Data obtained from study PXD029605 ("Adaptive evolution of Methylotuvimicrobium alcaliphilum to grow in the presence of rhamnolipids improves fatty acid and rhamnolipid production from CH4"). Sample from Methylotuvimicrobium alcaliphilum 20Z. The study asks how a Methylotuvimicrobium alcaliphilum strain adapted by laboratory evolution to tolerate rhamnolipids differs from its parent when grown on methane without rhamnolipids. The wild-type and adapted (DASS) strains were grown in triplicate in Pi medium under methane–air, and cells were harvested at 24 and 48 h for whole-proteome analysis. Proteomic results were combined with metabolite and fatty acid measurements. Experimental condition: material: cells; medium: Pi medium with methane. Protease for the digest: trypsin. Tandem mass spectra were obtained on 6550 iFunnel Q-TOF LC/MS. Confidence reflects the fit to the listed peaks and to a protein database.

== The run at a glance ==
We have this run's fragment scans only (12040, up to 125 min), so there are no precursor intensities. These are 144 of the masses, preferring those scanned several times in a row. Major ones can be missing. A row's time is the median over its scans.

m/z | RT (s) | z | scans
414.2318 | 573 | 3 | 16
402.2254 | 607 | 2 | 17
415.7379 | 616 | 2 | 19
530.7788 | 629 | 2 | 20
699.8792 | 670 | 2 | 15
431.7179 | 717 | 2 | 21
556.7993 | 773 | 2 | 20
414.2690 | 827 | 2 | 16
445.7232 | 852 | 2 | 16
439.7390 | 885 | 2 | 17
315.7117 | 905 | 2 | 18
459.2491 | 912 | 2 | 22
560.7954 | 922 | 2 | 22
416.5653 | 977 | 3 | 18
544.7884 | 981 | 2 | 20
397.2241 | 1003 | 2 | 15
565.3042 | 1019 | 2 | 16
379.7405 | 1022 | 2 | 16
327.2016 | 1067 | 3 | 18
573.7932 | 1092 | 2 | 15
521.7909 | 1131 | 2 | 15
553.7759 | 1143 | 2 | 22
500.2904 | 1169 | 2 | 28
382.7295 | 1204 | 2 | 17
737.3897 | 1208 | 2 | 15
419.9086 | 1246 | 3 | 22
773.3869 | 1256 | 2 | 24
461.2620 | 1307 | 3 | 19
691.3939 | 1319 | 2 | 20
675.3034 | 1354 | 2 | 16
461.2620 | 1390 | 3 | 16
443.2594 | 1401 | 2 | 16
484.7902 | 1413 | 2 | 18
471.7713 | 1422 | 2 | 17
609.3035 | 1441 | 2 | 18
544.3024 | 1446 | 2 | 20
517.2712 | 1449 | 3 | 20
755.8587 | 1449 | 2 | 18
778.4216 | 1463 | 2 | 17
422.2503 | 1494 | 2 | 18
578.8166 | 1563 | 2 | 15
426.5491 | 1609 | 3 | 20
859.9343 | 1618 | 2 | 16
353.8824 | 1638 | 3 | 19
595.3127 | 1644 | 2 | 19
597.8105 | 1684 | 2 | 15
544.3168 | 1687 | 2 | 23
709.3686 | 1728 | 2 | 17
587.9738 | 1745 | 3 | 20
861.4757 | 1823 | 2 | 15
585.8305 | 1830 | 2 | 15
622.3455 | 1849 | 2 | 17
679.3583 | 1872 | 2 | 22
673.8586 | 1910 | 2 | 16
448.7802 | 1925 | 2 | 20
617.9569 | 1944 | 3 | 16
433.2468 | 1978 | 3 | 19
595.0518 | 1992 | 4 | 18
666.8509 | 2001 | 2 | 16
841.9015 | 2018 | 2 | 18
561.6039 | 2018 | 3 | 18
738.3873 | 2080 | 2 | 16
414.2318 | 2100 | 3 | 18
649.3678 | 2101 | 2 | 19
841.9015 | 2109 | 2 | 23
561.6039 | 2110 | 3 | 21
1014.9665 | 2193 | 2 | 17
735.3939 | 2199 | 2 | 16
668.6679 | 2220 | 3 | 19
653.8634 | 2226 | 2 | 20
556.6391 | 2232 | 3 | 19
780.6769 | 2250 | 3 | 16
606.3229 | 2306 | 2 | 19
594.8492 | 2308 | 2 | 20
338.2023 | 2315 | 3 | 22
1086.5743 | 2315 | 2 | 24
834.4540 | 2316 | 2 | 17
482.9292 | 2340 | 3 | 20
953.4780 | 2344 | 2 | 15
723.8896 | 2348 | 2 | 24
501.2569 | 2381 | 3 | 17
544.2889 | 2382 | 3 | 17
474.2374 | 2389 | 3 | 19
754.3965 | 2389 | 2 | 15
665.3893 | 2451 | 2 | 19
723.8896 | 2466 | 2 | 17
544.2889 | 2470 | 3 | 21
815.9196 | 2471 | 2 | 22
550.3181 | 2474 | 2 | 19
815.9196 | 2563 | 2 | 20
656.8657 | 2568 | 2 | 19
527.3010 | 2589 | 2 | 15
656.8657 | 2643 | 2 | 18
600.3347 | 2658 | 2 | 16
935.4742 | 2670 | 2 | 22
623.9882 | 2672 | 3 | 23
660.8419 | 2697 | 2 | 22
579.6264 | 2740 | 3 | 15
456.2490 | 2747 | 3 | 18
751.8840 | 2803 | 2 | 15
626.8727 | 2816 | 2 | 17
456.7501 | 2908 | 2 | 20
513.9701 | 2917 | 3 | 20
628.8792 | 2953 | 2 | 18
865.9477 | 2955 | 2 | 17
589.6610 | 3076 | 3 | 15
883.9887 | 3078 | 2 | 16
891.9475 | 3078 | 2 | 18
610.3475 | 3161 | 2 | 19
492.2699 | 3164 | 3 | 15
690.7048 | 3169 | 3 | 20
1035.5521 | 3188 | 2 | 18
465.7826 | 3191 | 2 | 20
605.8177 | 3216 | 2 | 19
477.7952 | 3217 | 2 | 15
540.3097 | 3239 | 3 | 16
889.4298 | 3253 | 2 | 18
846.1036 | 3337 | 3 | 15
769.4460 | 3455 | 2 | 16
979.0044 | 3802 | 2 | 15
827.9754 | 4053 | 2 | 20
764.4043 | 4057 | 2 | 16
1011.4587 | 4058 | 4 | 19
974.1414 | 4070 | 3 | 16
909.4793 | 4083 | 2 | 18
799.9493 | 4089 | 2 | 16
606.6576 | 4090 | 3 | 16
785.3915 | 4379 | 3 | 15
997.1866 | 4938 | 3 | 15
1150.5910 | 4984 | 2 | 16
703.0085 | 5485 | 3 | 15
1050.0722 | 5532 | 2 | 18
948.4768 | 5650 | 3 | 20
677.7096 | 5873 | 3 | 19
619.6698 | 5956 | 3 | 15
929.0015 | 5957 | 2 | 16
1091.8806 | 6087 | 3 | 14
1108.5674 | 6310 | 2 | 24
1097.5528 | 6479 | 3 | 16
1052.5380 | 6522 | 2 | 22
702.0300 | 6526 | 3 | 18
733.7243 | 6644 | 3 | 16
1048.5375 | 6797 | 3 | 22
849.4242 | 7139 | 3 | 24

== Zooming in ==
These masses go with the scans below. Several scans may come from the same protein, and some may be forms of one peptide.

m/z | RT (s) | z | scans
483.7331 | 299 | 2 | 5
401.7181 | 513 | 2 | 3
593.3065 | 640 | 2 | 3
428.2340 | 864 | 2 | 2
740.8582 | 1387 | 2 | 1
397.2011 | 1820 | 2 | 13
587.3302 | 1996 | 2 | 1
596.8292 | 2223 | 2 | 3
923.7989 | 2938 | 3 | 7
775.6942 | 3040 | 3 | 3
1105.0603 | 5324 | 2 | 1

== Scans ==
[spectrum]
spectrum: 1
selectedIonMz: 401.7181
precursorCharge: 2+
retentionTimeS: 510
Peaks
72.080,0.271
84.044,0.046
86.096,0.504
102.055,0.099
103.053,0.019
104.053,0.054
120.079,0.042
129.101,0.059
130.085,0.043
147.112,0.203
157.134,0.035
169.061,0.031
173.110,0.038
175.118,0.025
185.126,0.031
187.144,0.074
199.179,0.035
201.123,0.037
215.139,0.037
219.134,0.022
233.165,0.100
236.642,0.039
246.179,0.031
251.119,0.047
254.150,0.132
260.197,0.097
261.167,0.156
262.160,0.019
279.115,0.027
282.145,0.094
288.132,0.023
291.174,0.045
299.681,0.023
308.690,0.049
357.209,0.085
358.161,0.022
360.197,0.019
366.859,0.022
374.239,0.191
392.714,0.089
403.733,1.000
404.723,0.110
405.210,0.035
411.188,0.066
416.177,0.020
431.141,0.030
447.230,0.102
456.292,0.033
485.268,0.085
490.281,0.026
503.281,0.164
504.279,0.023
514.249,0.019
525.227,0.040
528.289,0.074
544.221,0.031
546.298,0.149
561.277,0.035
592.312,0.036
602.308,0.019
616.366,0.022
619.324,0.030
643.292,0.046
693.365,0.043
Candidate: EGLENLK (99%)
Source protein: MxaD protein (MEALZ_1491, G4SYJ3)
Assignments:
  147.112 y1
  260.197 y2
  374.239 y3
  503.281 y4
  616.366 y5
  308.690 y5^2
  129.101 y1-18
  130.085 y1-17
  357.209 y3-17
  485.268 y4-18
  299.681 y5-18^2
  169.061 b2-18
  282.145 b3-18
  411.188 b4-18
  525.227 b5-18
  102.055 a1
  392.714 parent-18^2
  84.044 immonium E-18
  86.096 immonium L/I

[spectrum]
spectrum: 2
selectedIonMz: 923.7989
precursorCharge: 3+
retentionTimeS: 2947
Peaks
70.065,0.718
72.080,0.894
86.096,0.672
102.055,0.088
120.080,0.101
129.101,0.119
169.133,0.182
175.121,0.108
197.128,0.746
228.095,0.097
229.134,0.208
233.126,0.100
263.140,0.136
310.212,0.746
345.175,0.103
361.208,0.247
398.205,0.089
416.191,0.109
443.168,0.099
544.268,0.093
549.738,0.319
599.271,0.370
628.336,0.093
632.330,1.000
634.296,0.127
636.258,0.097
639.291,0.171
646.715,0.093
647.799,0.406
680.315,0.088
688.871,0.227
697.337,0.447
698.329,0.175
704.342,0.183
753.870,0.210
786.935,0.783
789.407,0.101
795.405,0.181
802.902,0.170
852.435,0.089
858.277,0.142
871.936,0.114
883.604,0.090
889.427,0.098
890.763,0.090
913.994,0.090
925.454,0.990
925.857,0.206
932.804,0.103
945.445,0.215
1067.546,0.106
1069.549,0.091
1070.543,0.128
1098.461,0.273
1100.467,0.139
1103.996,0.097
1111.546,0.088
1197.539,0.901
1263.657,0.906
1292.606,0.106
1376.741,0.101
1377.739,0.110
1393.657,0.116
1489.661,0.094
Candidate: TITHSGQDEEVPVLPVSNYAASIDVK (90%)
Source protein: MxaD protein (MEALZ_1491, G4SYJ3)
Assignments:
  361.208 y3
  1067.546 y10
  1263.657 y12
  632.330 y12^2
  1376.741 y13
  688.871 y13^2
  786.935 y15^2
  1098.461 b10
  549.738 b10^2
  1197.539 b11
  599.271 b11^2
  647.799 b12^2
  1393.657 b13
  697.337 b13^2
  753.870 b14^2
  129.101 y1-18
  229.134 y4-17^2
  197.128 b2-18
  639.291 b12-17^2
  310.212 internal PVL
  398.205 internal PVSN
  70.065 immonium P
  72.080 immonium V
  86.096 immonium L/I
  102.055 immonium E
  1377.739 y13 M+1

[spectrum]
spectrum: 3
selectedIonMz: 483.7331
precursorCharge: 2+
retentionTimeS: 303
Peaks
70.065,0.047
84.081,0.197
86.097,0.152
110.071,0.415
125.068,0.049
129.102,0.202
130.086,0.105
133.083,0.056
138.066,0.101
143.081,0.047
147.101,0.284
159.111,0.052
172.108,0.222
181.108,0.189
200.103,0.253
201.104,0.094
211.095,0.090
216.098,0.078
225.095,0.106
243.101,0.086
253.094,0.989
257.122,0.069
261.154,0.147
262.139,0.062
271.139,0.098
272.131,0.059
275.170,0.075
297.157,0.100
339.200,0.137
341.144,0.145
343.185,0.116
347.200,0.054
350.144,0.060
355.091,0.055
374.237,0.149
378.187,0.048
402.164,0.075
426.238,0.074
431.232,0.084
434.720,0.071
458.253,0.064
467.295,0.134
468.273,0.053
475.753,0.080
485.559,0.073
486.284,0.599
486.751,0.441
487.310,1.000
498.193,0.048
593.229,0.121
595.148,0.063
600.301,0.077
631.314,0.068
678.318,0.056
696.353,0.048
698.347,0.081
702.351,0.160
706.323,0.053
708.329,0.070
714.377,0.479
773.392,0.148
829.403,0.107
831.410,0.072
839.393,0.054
Candidate: HDPNELNK (99%)
Source protein: Methanol dehydrogenase [cytochrome c] subunit 2 (mxaI, G4SV10)
Assignments:
  261.154 y2
  374.237 y3
  714.377 y6
  829.403 y7
  253.094 b2
  350.144 b3
  593.229 b5
  706.323 b6
  129.102 y1-18
  130.086 y1-17
  600.301 y5-17
  402.164 b7-17^2
  225.095 a2
  678.318 a6
  341.144 internal PNE
  70.065 immonium P
  84.081 immonium K-17
  86.097 immonium L/I
  110.071 immonium H

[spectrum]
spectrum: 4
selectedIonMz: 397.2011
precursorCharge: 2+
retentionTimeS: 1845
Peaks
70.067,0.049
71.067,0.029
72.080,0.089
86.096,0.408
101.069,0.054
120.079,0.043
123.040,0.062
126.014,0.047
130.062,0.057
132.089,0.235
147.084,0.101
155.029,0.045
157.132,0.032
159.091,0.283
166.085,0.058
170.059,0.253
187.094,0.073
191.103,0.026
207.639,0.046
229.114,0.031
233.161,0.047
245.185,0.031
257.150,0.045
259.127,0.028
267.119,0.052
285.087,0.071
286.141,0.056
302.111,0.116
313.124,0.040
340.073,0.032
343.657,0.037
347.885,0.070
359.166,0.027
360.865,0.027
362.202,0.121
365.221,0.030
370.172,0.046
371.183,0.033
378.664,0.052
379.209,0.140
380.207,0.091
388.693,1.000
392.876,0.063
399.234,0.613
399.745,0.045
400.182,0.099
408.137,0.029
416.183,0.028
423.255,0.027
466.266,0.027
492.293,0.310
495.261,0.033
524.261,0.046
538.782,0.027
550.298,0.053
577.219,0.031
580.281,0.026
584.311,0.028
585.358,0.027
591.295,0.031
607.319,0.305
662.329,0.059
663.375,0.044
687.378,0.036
Candidate: no reliable match

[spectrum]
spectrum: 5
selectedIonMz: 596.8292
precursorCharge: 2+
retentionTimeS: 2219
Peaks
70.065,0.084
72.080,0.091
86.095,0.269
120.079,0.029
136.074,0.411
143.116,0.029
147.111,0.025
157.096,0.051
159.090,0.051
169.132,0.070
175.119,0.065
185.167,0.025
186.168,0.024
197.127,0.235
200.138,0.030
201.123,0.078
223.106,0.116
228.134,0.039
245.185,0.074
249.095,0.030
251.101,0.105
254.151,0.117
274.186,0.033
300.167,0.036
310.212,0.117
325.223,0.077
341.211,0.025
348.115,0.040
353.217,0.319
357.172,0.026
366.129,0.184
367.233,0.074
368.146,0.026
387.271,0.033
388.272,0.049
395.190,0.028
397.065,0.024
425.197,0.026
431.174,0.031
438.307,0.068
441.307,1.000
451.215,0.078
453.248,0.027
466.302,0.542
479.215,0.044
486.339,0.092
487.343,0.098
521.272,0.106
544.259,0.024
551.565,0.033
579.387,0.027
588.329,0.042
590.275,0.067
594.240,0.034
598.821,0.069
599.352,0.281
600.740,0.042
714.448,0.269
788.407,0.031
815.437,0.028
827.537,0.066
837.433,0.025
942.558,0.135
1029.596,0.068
Candidate: YSDIDIVIVR (99%)
Source protein: Isocitrate dehydrogenase, NAD-dependent (icd, G4T2G3)
Assignments:
  175.119 y1
  274.186 y2
  387.271 y3
  486.339 y4
  714.448 y6
  827.537 y7
  942.558 y8
  1029.596 y9
  251.101 b2
  366.129 b3
  479.215 b4
  594.240 b5
  348.115 b3-18
  223.106 a2
  451.215 a4
  431.174 internal SDID
  72.080 immonium V
  86.095 immonium L/I
  136.074 immonium Y

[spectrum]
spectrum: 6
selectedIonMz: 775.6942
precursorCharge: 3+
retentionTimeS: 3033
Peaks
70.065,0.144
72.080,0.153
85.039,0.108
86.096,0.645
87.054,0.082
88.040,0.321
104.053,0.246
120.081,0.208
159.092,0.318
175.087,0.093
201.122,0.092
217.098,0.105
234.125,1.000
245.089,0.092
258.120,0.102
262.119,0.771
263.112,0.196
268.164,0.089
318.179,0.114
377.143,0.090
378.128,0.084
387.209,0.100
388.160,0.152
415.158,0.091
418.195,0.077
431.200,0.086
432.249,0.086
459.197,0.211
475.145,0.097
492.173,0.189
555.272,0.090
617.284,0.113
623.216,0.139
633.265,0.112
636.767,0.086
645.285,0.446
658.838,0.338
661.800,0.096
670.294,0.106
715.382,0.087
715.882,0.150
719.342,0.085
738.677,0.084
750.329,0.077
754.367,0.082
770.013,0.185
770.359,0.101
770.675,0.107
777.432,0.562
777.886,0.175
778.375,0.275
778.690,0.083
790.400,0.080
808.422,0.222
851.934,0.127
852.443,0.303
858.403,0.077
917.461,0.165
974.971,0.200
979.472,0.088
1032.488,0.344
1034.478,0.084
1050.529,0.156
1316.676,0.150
Candidate: NFDDMSWLPAVASTTGEGGNKK (90%)
Source protein: MxaD protein (MEALZ_1491, G4SYJ3)
Assignments:
  790.400 y8
  1316.676 y14
  658.838 y14^2
  715.382 y15^2
  808.422 y16^2
  851.934 y17^2
  917.461 y18^2
  974.971 y19^2
  1032.488 y20^2
  262.119 b2
  377.143 b3
  492.173 b4
  623.216 b5
  245.089 b2-17
  475.145 b4-17
  87.054 a1
  234.125 a2
  770.013 parent-17^3
  268.164 internal PAV
  378.128 internal FDD
  70.065 immonium P
  72.080 immonium V
  86.096 immonium L/I
  88.040 immonium D
  104.053 immonium M
  120.081 immonium F
  159.092 immonium W
  715.882 y15^2 M+1

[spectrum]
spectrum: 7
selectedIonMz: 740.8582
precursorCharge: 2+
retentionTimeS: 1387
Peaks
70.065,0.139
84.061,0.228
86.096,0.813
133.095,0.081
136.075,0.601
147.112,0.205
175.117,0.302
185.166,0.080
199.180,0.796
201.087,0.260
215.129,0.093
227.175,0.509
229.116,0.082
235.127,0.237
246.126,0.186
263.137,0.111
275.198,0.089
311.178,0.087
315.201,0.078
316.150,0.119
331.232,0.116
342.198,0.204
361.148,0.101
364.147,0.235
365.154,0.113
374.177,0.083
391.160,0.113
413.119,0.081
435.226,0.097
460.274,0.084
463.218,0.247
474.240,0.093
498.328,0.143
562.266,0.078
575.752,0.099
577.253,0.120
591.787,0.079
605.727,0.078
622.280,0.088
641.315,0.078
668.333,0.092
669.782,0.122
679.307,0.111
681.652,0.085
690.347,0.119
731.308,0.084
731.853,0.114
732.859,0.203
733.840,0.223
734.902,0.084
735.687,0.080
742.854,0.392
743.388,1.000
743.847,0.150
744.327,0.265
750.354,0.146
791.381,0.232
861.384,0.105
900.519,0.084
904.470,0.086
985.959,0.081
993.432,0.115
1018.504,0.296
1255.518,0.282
Candidate: AEYVNITDDEALK (99%)
Source protein: Tryptophan synthase beta chain (trpB, G4SXX7)
Assignments:
  147.112 y1
  331.232 y3
  460.274 y4
  904.470 y8
  1018.504 y9
  201.087 b2
  364.147 b3
  463.218 b4
  577.253 b5
  690.347 b6
  791.381 b7
  435.226 a4
  731.853 parent-18^2
  86.096 immonium L/I
  136.075 immonium Y
Another precursor seems to contribute: LIDFDQAGSMEQK/2 at m/z 741.35, with b2 227.175, b3 342.198, y5 622.280, y6 679.307, y9 993.432, y11 1255.518

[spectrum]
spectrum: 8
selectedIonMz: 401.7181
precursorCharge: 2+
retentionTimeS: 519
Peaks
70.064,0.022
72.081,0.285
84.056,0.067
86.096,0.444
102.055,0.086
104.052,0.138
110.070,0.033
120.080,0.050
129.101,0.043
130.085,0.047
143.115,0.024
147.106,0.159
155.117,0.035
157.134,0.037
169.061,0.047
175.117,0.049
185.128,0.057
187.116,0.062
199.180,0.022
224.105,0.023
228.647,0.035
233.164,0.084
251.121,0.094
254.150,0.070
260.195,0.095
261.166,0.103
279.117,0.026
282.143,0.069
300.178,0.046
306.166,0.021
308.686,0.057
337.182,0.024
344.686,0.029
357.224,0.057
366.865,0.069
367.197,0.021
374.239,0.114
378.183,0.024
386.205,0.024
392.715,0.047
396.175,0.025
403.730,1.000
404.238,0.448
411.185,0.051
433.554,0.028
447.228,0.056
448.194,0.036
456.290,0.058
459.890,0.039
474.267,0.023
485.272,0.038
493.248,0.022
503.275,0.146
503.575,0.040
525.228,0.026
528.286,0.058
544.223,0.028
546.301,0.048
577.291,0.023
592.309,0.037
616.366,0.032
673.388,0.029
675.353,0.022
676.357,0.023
The same precursor as scan 1 and at about the same time. The peaks in common include that scan's y2, y3, y4, y5 and y5^2.
Candidate: EGLENLK (99%)
Source protein: MxaD protein (MEALZ_1491, G4SYJ3)
Assignments:
  260.195 y2
  374.239 y3
  503.275 y4
  616.366 y5
  308.686 y5^2
  673.388 y6
  129.101 y1-18
  130.085 y1-17
  485.272 y4-18
  300.178 y5-17^2
  169.061 b2-18
  282.143 b3-18
  411.185 b4-18
  525.228 b5-18
  102.055 a1
  392.715 parent-18^2
  86.096 immonium L/I

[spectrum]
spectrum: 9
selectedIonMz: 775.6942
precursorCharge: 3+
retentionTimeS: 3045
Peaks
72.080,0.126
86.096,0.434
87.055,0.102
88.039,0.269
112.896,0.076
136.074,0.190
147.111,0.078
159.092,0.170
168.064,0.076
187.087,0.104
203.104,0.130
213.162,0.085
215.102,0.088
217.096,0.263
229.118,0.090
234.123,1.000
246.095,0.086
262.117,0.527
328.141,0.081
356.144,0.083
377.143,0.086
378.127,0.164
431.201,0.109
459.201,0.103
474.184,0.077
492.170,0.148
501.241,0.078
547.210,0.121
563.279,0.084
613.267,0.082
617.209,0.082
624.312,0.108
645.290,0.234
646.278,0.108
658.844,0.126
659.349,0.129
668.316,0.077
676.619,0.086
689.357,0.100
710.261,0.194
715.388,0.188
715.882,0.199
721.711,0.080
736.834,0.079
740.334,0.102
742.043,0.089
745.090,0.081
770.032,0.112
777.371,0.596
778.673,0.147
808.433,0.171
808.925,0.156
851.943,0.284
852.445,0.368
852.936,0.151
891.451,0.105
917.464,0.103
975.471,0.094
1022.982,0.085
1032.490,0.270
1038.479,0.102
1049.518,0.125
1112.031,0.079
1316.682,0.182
Same precursor as scan 6 and at about the same time. Shared peaks include that scan's b4, y14, y14^2, y15^2, y16^2, y17^2, y18^2 and y20^2.
Candidate: NFDDMSWLPAVASTTGEGGNKK (99%)
Source protein: MxaD protein (MEALZ_1491, G4SYJ3)
Assignments:
  147.111 y1
  689.357 y7
  891.451 y9
  1049.518 y11
  1316.682 y14
  658.844 y14^2
  715.388 y15^2
  808.433 y16^2
  851.943 y17^2
  917.464 y18^2
  1032.490 y20^2
  262.117 b2
  377.143 b3
  492.170 b4
  87.055 a1
  234.123 a2
  770.032 parent-17^3
  203.104 internal TT
  378.127 internal FDD
  72.080 immonium V
  86.096 immonium L/I
  88.039 immonium D
  159.092 immonium W
  659.349 y14^2 M+1
  852.445 y17^2 M+1

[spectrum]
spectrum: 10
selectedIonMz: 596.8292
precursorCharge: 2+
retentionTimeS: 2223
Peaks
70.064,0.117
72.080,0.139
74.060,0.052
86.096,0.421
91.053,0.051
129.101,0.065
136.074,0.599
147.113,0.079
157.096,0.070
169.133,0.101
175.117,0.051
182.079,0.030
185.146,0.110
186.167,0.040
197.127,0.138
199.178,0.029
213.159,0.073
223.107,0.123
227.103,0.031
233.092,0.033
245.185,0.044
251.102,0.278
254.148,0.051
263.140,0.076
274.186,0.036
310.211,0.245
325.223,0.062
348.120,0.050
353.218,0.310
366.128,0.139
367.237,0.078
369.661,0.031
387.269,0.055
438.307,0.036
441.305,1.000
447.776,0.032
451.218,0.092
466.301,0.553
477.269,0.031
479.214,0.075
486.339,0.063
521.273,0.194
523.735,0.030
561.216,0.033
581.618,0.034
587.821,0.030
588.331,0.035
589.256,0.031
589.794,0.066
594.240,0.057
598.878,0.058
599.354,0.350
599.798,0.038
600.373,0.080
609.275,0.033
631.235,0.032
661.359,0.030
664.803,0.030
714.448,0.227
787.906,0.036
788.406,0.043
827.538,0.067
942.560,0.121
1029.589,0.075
Same precursor as scan 5 and at about the same time. Recurring here: that scan's y1, y2, y3, y4, y6, y7, y8 and y9.
Candidate: YSDIDIVIVR (99%)
Source protein: Isocitrate dehydrogenase, NAD-dependent (icd, G4T2G3)
Assignments:
  175.117 y1
  274.186 y2
  387.269 y3
  486.339 y4
  714.448 y6
  827.538 y7
  942.560 y8
  1029.589 y9
  251.102 b2
  366.128 b3
  479.214 b4
  594.240 b5
  233.092 b2-18
  348.120 b3-18
  223.107 a2
  451.218 a4
  587.821 parent-18^2
  72.080 immonium V
  86.096 immonium L/I
  136.074 immonium Y

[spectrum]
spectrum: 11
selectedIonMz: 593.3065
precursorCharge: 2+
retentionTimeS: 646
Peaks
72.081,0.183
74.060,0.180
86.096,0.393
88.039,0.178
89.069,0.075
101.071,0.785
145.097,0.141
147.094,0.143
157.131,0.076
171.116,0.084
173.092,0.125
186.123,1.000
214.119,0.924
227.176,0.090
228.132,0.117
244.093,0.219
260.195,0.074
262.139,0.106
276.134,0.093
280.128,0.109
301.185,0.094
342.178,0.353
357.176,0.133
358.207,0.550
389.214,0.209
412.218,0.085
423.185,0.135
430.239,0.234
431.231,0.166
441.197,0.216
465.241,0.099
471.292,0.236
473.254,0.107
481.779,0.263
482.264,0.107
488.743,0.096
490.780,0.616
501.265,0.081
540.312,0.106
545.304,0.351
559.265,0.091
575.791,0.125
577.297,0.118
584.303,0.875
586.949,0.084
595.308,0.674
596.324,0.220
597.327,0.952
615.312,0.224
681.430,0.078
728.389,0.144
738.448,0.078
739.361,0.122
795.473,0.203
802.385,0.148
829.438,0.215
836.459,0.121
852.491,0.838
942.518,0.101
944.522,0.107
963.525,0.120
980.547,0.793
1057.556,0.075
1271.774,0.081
Candidate: QDITINAPADK (99%)
Source protein: MxaD protein (MEALZ_1491, G4SYJ3)
Assignments:
  262.139 y2
  501.265 y5
  615.312 y6
  728.389 y7
  829.438 y8
  942.518 y9
  1057.556 y10
  244.093 b2
  357.176 b3
  412.218 y4-18
  441.197 b4-17
  739.361 b7-17
  101.071 a1
  584.303 parent-18^2
  74.060 immonium T
  86.096 immonium L/I
  88.039 immonium D

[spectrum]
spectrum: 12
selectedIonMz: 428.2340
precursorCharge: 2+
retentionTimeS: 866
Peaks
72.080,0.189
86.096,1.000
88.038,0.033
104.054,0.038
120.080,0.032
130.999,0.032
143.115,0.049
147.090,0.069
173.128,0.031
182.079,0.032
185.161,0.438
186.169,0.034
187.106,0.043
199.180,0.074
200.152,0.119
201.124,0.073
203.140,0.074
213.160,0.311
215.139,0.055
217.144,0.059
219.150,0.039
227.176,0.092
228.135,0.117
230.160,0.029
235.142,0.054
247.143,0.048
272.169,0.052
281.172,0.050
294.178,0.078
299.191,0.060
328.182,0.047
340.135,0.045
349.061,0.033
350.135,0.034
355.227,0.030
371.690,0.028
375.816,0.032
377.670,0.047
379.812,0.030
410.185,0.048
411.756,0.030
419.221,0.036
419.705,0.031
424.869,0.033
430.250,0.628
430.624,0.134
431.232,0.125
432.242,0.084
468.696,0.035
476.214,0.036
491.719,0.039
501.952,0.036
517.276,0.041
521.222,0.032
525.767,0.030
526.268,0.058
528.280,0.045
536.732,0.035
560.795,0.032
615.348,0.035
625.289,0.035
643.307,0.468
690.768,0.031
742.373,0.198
Candidate: IVDYAFK (90%)
Source protein: Isocitrate dehydrogenase, NAD-dependent (icd, G4T2G3)
Assignments:
  294.178 y2
  528.280 y4
  643.307 y5
  742.373 y6
  371.690 y6^2
  213.160 b2
  328.182 b3
  625.289 y5-18
  185.161 a2
  419.221 parent-18^2
  350.135 internal DYA
  72.080 immonium V
  86.096 immonium L/I
  88.038 immonium D
  120.080 immonium F

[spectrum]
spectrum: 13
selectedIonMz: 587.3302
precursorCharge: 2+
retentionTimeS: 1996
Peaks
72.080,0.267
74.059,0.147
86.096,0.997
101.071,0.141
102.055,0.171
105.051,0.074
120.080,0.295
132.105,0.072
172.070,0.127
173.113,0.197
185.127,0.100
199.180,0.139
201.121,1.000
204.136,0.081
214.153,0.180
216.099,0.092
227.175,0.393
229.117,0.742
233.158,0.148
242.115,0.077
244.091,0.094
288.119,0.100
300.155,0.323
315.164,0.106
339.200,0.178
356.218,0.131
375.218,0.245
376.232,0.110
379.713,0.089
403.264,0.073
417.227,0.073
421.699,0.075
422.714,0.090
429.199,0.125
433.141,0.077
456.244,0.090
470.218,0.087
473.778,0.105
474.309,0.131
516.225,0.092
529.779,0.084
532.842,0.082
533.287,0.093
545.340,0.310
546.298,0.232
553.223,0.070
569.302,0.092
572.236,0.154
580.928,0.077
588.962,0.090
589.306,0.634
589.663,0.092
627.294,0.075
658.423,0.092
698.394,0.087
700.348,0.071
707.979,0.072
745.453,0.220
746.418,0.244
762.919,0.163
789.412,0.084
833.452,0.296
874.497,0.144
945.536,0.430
Candidate: DIAESLAVVTR (90%)
Source protein: Isocitrate dehydrogenase, NAD-dependent (icd, G4T2G3)
Assignments:
  474.309 y4
  545.340 y5
  658.423 y6
  745.453 y7
  874.497 y8
  945.536 y9
  229.117 b2
  300.155 b3
  429.199 b4
  516.225 b5
  700.348 b7
  201.121 a2
  185.127 internal IA
  288.119 internal AES
  72.080 immonium V
  74.059 immonium T
  86.096 immonium L/I
  102.055 immonium E

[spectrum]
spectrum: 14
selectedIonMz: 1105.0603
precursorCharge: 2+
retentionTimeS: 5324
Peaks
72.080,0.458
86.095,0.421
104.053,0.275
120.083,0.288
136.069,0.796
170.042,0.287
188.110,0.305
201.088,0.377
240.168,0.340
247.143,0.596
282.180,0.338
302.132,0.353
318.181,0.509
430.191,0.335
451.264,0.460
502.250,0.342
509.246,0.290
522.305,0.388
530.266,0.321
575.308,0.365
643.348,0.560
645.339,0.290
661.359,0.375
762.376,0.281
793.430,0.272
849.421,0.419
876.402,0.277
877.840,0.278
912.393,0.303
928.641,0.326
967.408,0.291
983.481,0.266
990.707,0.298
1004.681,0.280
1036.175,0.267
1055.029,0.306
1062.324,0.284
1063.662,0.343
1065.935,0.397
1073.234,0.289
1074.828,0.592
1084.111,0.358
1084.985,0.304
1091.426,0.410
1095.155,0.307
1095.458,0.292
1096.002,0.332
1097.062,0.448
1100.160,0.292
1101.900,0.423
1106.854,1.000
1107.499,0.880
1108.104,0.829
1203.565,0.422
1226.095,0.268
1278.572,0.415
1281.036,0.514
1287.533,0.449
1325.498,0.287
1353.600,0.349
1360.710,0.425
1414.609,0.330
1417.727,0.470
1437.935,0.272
Candidate: FVAETLMGPIQELEEAYLR (90%)
Source protein: Tryptophan synthase beta chain (trpB, G4SXX7)
Assignments:
  451.264 y3
  522.305 y4
  1360.710 y11
  1417.727 y12
  247.143 b2
  318.181 b3
  661.359 b6
  849.421 b8
  762.376 y6-18
  530.266 b5-18
  643.348 b6-18
  302.132 internal AET
  72.080 immonium V
  86.095 immonium L/I
  104.053 immonium M
  120.083 immonium F

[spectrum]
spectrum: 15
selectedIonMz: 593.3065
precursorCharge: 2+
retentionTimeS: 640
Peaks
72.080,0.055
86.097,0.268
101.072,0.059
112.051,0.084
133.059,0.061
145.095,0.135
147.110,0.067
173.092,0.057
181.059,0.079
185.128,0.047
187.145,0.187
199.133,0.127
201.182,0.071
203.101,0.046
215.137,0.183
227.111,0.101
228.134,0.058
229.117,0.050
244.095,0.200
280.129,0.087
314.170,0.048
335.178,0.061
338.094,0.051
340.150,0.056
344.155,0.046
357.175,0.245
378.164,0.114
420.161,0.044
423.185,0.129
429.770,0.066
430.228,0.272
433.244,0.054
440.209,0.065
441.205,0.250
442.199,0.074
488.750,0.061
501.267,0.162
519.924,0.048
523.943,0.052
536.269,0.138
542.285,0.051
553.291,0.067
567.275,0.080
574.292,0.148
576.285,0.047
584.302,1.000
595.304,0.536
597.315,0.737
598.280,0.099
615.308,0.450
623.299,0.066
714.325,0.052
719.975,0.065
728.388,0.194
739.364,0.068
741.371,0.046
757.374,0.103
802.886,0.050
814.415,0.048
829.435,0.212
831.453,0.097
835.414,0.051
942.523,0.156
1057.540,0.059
Same precursor as scan 11 and at about the same time. Recurring here: scan 11's b2, b3, y5, y6, y7, y8, y9 and y10.
Candidate: QDITINAPADK (99%)
Source protein: MxaD protein (MEALZ_1491, G4SYJ3)
Assignments:
  147.110 y1
  430.228 y4
  501.267 y5
  615.308 y6
  728.388 y7
  829.435 y8
  942.523 y9
  1057.540 y10
  244.095 b2
  357.175 b3
  598.280 y6-17
  340.150 b3-17
  440.209 b4-18
  553.291 b5-18
  739.364 b7-17
  101.072 a1
  584.302 parent-18^2
  187.145 internal IT-28
  215.137 internal IT
  228.134 internal IN
  229.117 internal DI
  86.097 immonium L/I

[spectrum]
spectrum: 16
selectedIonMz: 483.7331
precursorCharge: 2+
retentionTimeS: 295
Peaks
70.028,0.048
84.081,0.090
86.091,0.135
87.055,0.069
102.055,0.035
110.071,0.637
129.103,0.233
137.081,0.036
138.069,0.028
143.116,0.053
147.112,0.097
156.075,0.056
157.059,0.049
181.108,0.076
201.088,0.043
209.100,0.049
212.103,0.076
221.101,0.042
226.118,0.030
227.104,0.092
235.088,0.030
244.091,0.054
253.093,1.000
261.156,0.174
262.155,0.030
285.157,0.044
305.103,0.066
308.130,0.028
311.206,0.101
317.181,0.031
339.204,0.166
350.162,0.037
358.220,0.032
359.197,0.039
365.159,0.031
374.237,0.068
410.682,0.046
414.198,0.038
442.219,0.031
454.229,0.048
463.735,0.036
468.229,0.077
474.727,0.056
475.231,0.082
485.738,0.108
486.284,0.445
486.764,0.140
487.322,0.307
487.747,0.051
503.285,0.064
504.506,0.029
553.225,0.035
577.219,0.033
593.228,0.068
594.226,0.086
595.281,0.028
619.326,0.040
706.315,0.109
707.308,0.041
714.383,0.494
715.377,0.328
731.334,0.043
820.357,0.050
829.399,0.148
The same precursor as scan 3 and at about the same time. The peaks in common include scan 3's b2, b5, b6, y2, y3, y6 and y7.
Candidate: HDPNELNK (99%)
Source protein: Methanol dehydrogenase [cytochrome c] subunit 2 (mxaI, G4SV10)
Assignments:
  147.112 y1
  261.156 y2
  374.237 y3
  503.285 y4
  714.383 y6
  829.399 y7
  253.093 b2
  593.228 b5
  706.315 b6
  820.357 b7
  410.682 b7^2
  129.103 y1-18
  474.727 parent-18^2
  475.231 parent-17^2
  212.103 internal PN
  244.091 internal NE
  454.229 internal PNEL
  84.081 immonium K-17
  87.055 immonium N
  102.055 immonium E
  110.071 immonium H

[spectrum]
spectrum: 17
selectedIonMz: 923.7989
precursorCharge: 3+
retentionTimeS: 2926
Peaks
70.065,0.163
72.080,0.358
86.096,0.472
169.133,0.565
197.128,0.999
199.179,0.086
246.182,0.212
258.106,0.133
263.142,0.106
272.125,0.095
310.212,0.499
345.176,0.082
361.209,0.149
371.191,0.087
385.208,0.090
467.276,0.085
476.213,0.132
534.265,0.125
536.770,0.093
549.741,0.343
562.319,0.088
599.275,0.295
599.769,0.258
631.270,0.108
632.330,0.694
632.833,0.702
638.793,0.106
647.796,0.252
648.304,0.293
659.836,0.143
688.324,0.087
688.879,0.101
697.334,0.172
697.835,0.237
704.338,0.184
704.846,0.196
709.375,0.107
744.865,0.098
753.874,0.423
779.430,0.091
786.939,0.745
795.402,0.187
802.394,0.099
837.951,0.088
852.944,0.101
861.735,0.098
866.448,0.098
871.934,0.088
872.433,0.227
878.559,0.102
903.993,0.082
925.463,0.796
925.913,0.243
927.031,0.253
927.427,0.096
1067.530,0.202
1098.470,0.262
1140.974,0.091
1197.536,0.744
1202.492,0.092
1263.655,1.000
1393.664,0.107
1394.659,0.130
Same precursor as scan 2 and at about the same time. The peaks in common include scan 2's b13^2, b14^2, y3, y10, y12, y12^2, y13^2 and y15^2.
Candidate: TITHSGQDEEVPVLPVSNYAASIDVK (90%)
Source protein: MxaD protein (MEALZ_1491, G4SYJ3)
Assignments:
  246.182 y2
  361.209 y3
  866.448 y8
  1067.530 y10
  534.265 y10^2
  1263.655 y12
  632.330 y12^2
  688.879 y13^2
  786.939 y15^2
  1098.470 b10
  549.741 b10^2
  1197.536 b11
  599.275 b11^2
  647.796 b12^2
  1393.664 b13
  697.334 b13^2
  753.874 b14^2
  802.394 b15^2
  197.128 b2-18
  476.213 b9-18^2
  638.793 b12-18^2
  688.324 b13-18^2
  744.865 b14-18^2
  310.212 internal PVL
  70.065 immonium P
  72.080 immonium V
  86.096 immonium L/I
  632.833 y12^2 M+1
  697.835 b13^2 M+1
  1394.659 b13 M+1

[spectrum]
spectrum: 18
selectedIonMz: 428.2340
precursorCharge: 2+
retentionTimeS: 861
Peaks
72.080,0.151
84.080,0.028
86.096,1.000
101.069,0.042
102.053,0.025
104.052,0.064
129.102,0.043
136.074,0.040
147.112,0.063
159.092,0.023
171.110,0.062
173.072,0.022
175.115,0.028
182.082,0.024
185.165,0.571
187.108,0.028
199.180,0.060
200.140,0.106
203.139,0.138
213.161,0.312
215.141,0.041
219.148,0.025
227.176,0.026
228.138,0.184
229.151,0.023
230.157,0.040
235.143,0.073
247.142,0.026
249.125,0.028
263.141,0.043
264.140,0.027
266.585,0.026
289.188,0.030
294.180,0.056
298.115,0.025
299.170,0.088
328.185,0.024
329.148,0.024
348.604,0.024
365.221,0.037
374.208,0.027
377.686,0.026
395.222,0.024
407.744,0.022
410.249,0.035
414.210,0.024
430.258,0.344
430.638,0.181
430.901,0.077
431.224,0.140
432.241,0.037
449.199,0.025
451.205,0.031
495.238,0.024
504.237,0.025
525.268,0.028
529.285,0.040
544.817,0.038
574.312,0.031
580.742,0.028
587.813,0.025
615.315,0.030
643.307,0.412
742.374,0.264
The same precursor as scan 12 and at about the same time. Recurring here: that scan's b2, b3, y2, y5 and y6.
Candidate: IVDYAFK (99%)
Source protein: Isocitrate dehydrogenase, NAD-dependent (icd, G4T2G3)
Assignments:
  147.112 y1
  294.180 y2
  365.221 y3
  643.307 y5
  742.374 y6
  213.161 b2
  328.185 b3
  129.102 y1-18
  185.165 a2
  449.199 internal VDYA
  72.080 immonium V
  84.080 immonium K-17
  86.096 immonium L/I
  136.074 immonium Y

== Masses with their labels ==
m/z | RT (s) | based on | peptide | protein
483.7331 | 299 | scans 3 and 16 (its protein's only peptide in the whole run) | HDPNELNK | mxaI (rests on one peptide)
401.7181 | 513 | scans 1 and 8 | EGLENLK | MxaD protein (G4SYJ3)
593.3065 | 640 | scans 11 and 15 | QDITINAPADK | MxaD protein (G4SYJ3)
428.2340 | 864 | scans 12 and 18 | IVDYAFK | icd
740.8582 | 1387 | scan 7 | AEYVNITDDEALK | trpB
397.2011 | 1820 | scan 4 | unassigned | -
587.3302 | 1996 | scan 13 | DIAESLAVVTR | icd
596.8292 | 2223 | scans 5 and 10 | YSDIDIVIVR | icd
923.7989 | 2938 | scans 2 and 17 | TITHSGQDEEVPVLPVSNYAASIDVK | MxaD protein (G4SYJ3)
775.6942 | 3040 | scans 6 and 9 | NFDDMSWLPAVASTTGEGGNKK | MxaD protein (G4SYJ3)
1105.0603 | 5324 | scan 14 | FVAETLMGPIQELEEAYLR | trpB

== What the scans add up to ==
- Scans 1, 2, 6, 8, 9, 11, 15 and 17: 4 peptides of MxaD protein (MEALZ_1491, G4SYJ3). These scans cover residues 30-40, 47-68, 108-133 and 175-181 of its 186 residues.
- Scans 5, 10, 12, 13 and 18: 3 peptides of Isocitrate dehydrogenase, NAD-dependent (icd, G4T2G3). These scans cover residues 107-116, 135-145 and 151-157 of its 336 residues.
- Scans 7 and 14: 2 peptides of Tryptophan synthase beta chain (trpB, G4SXX7). These scans cover residues 21-39 and 328-340 of its 400 residues.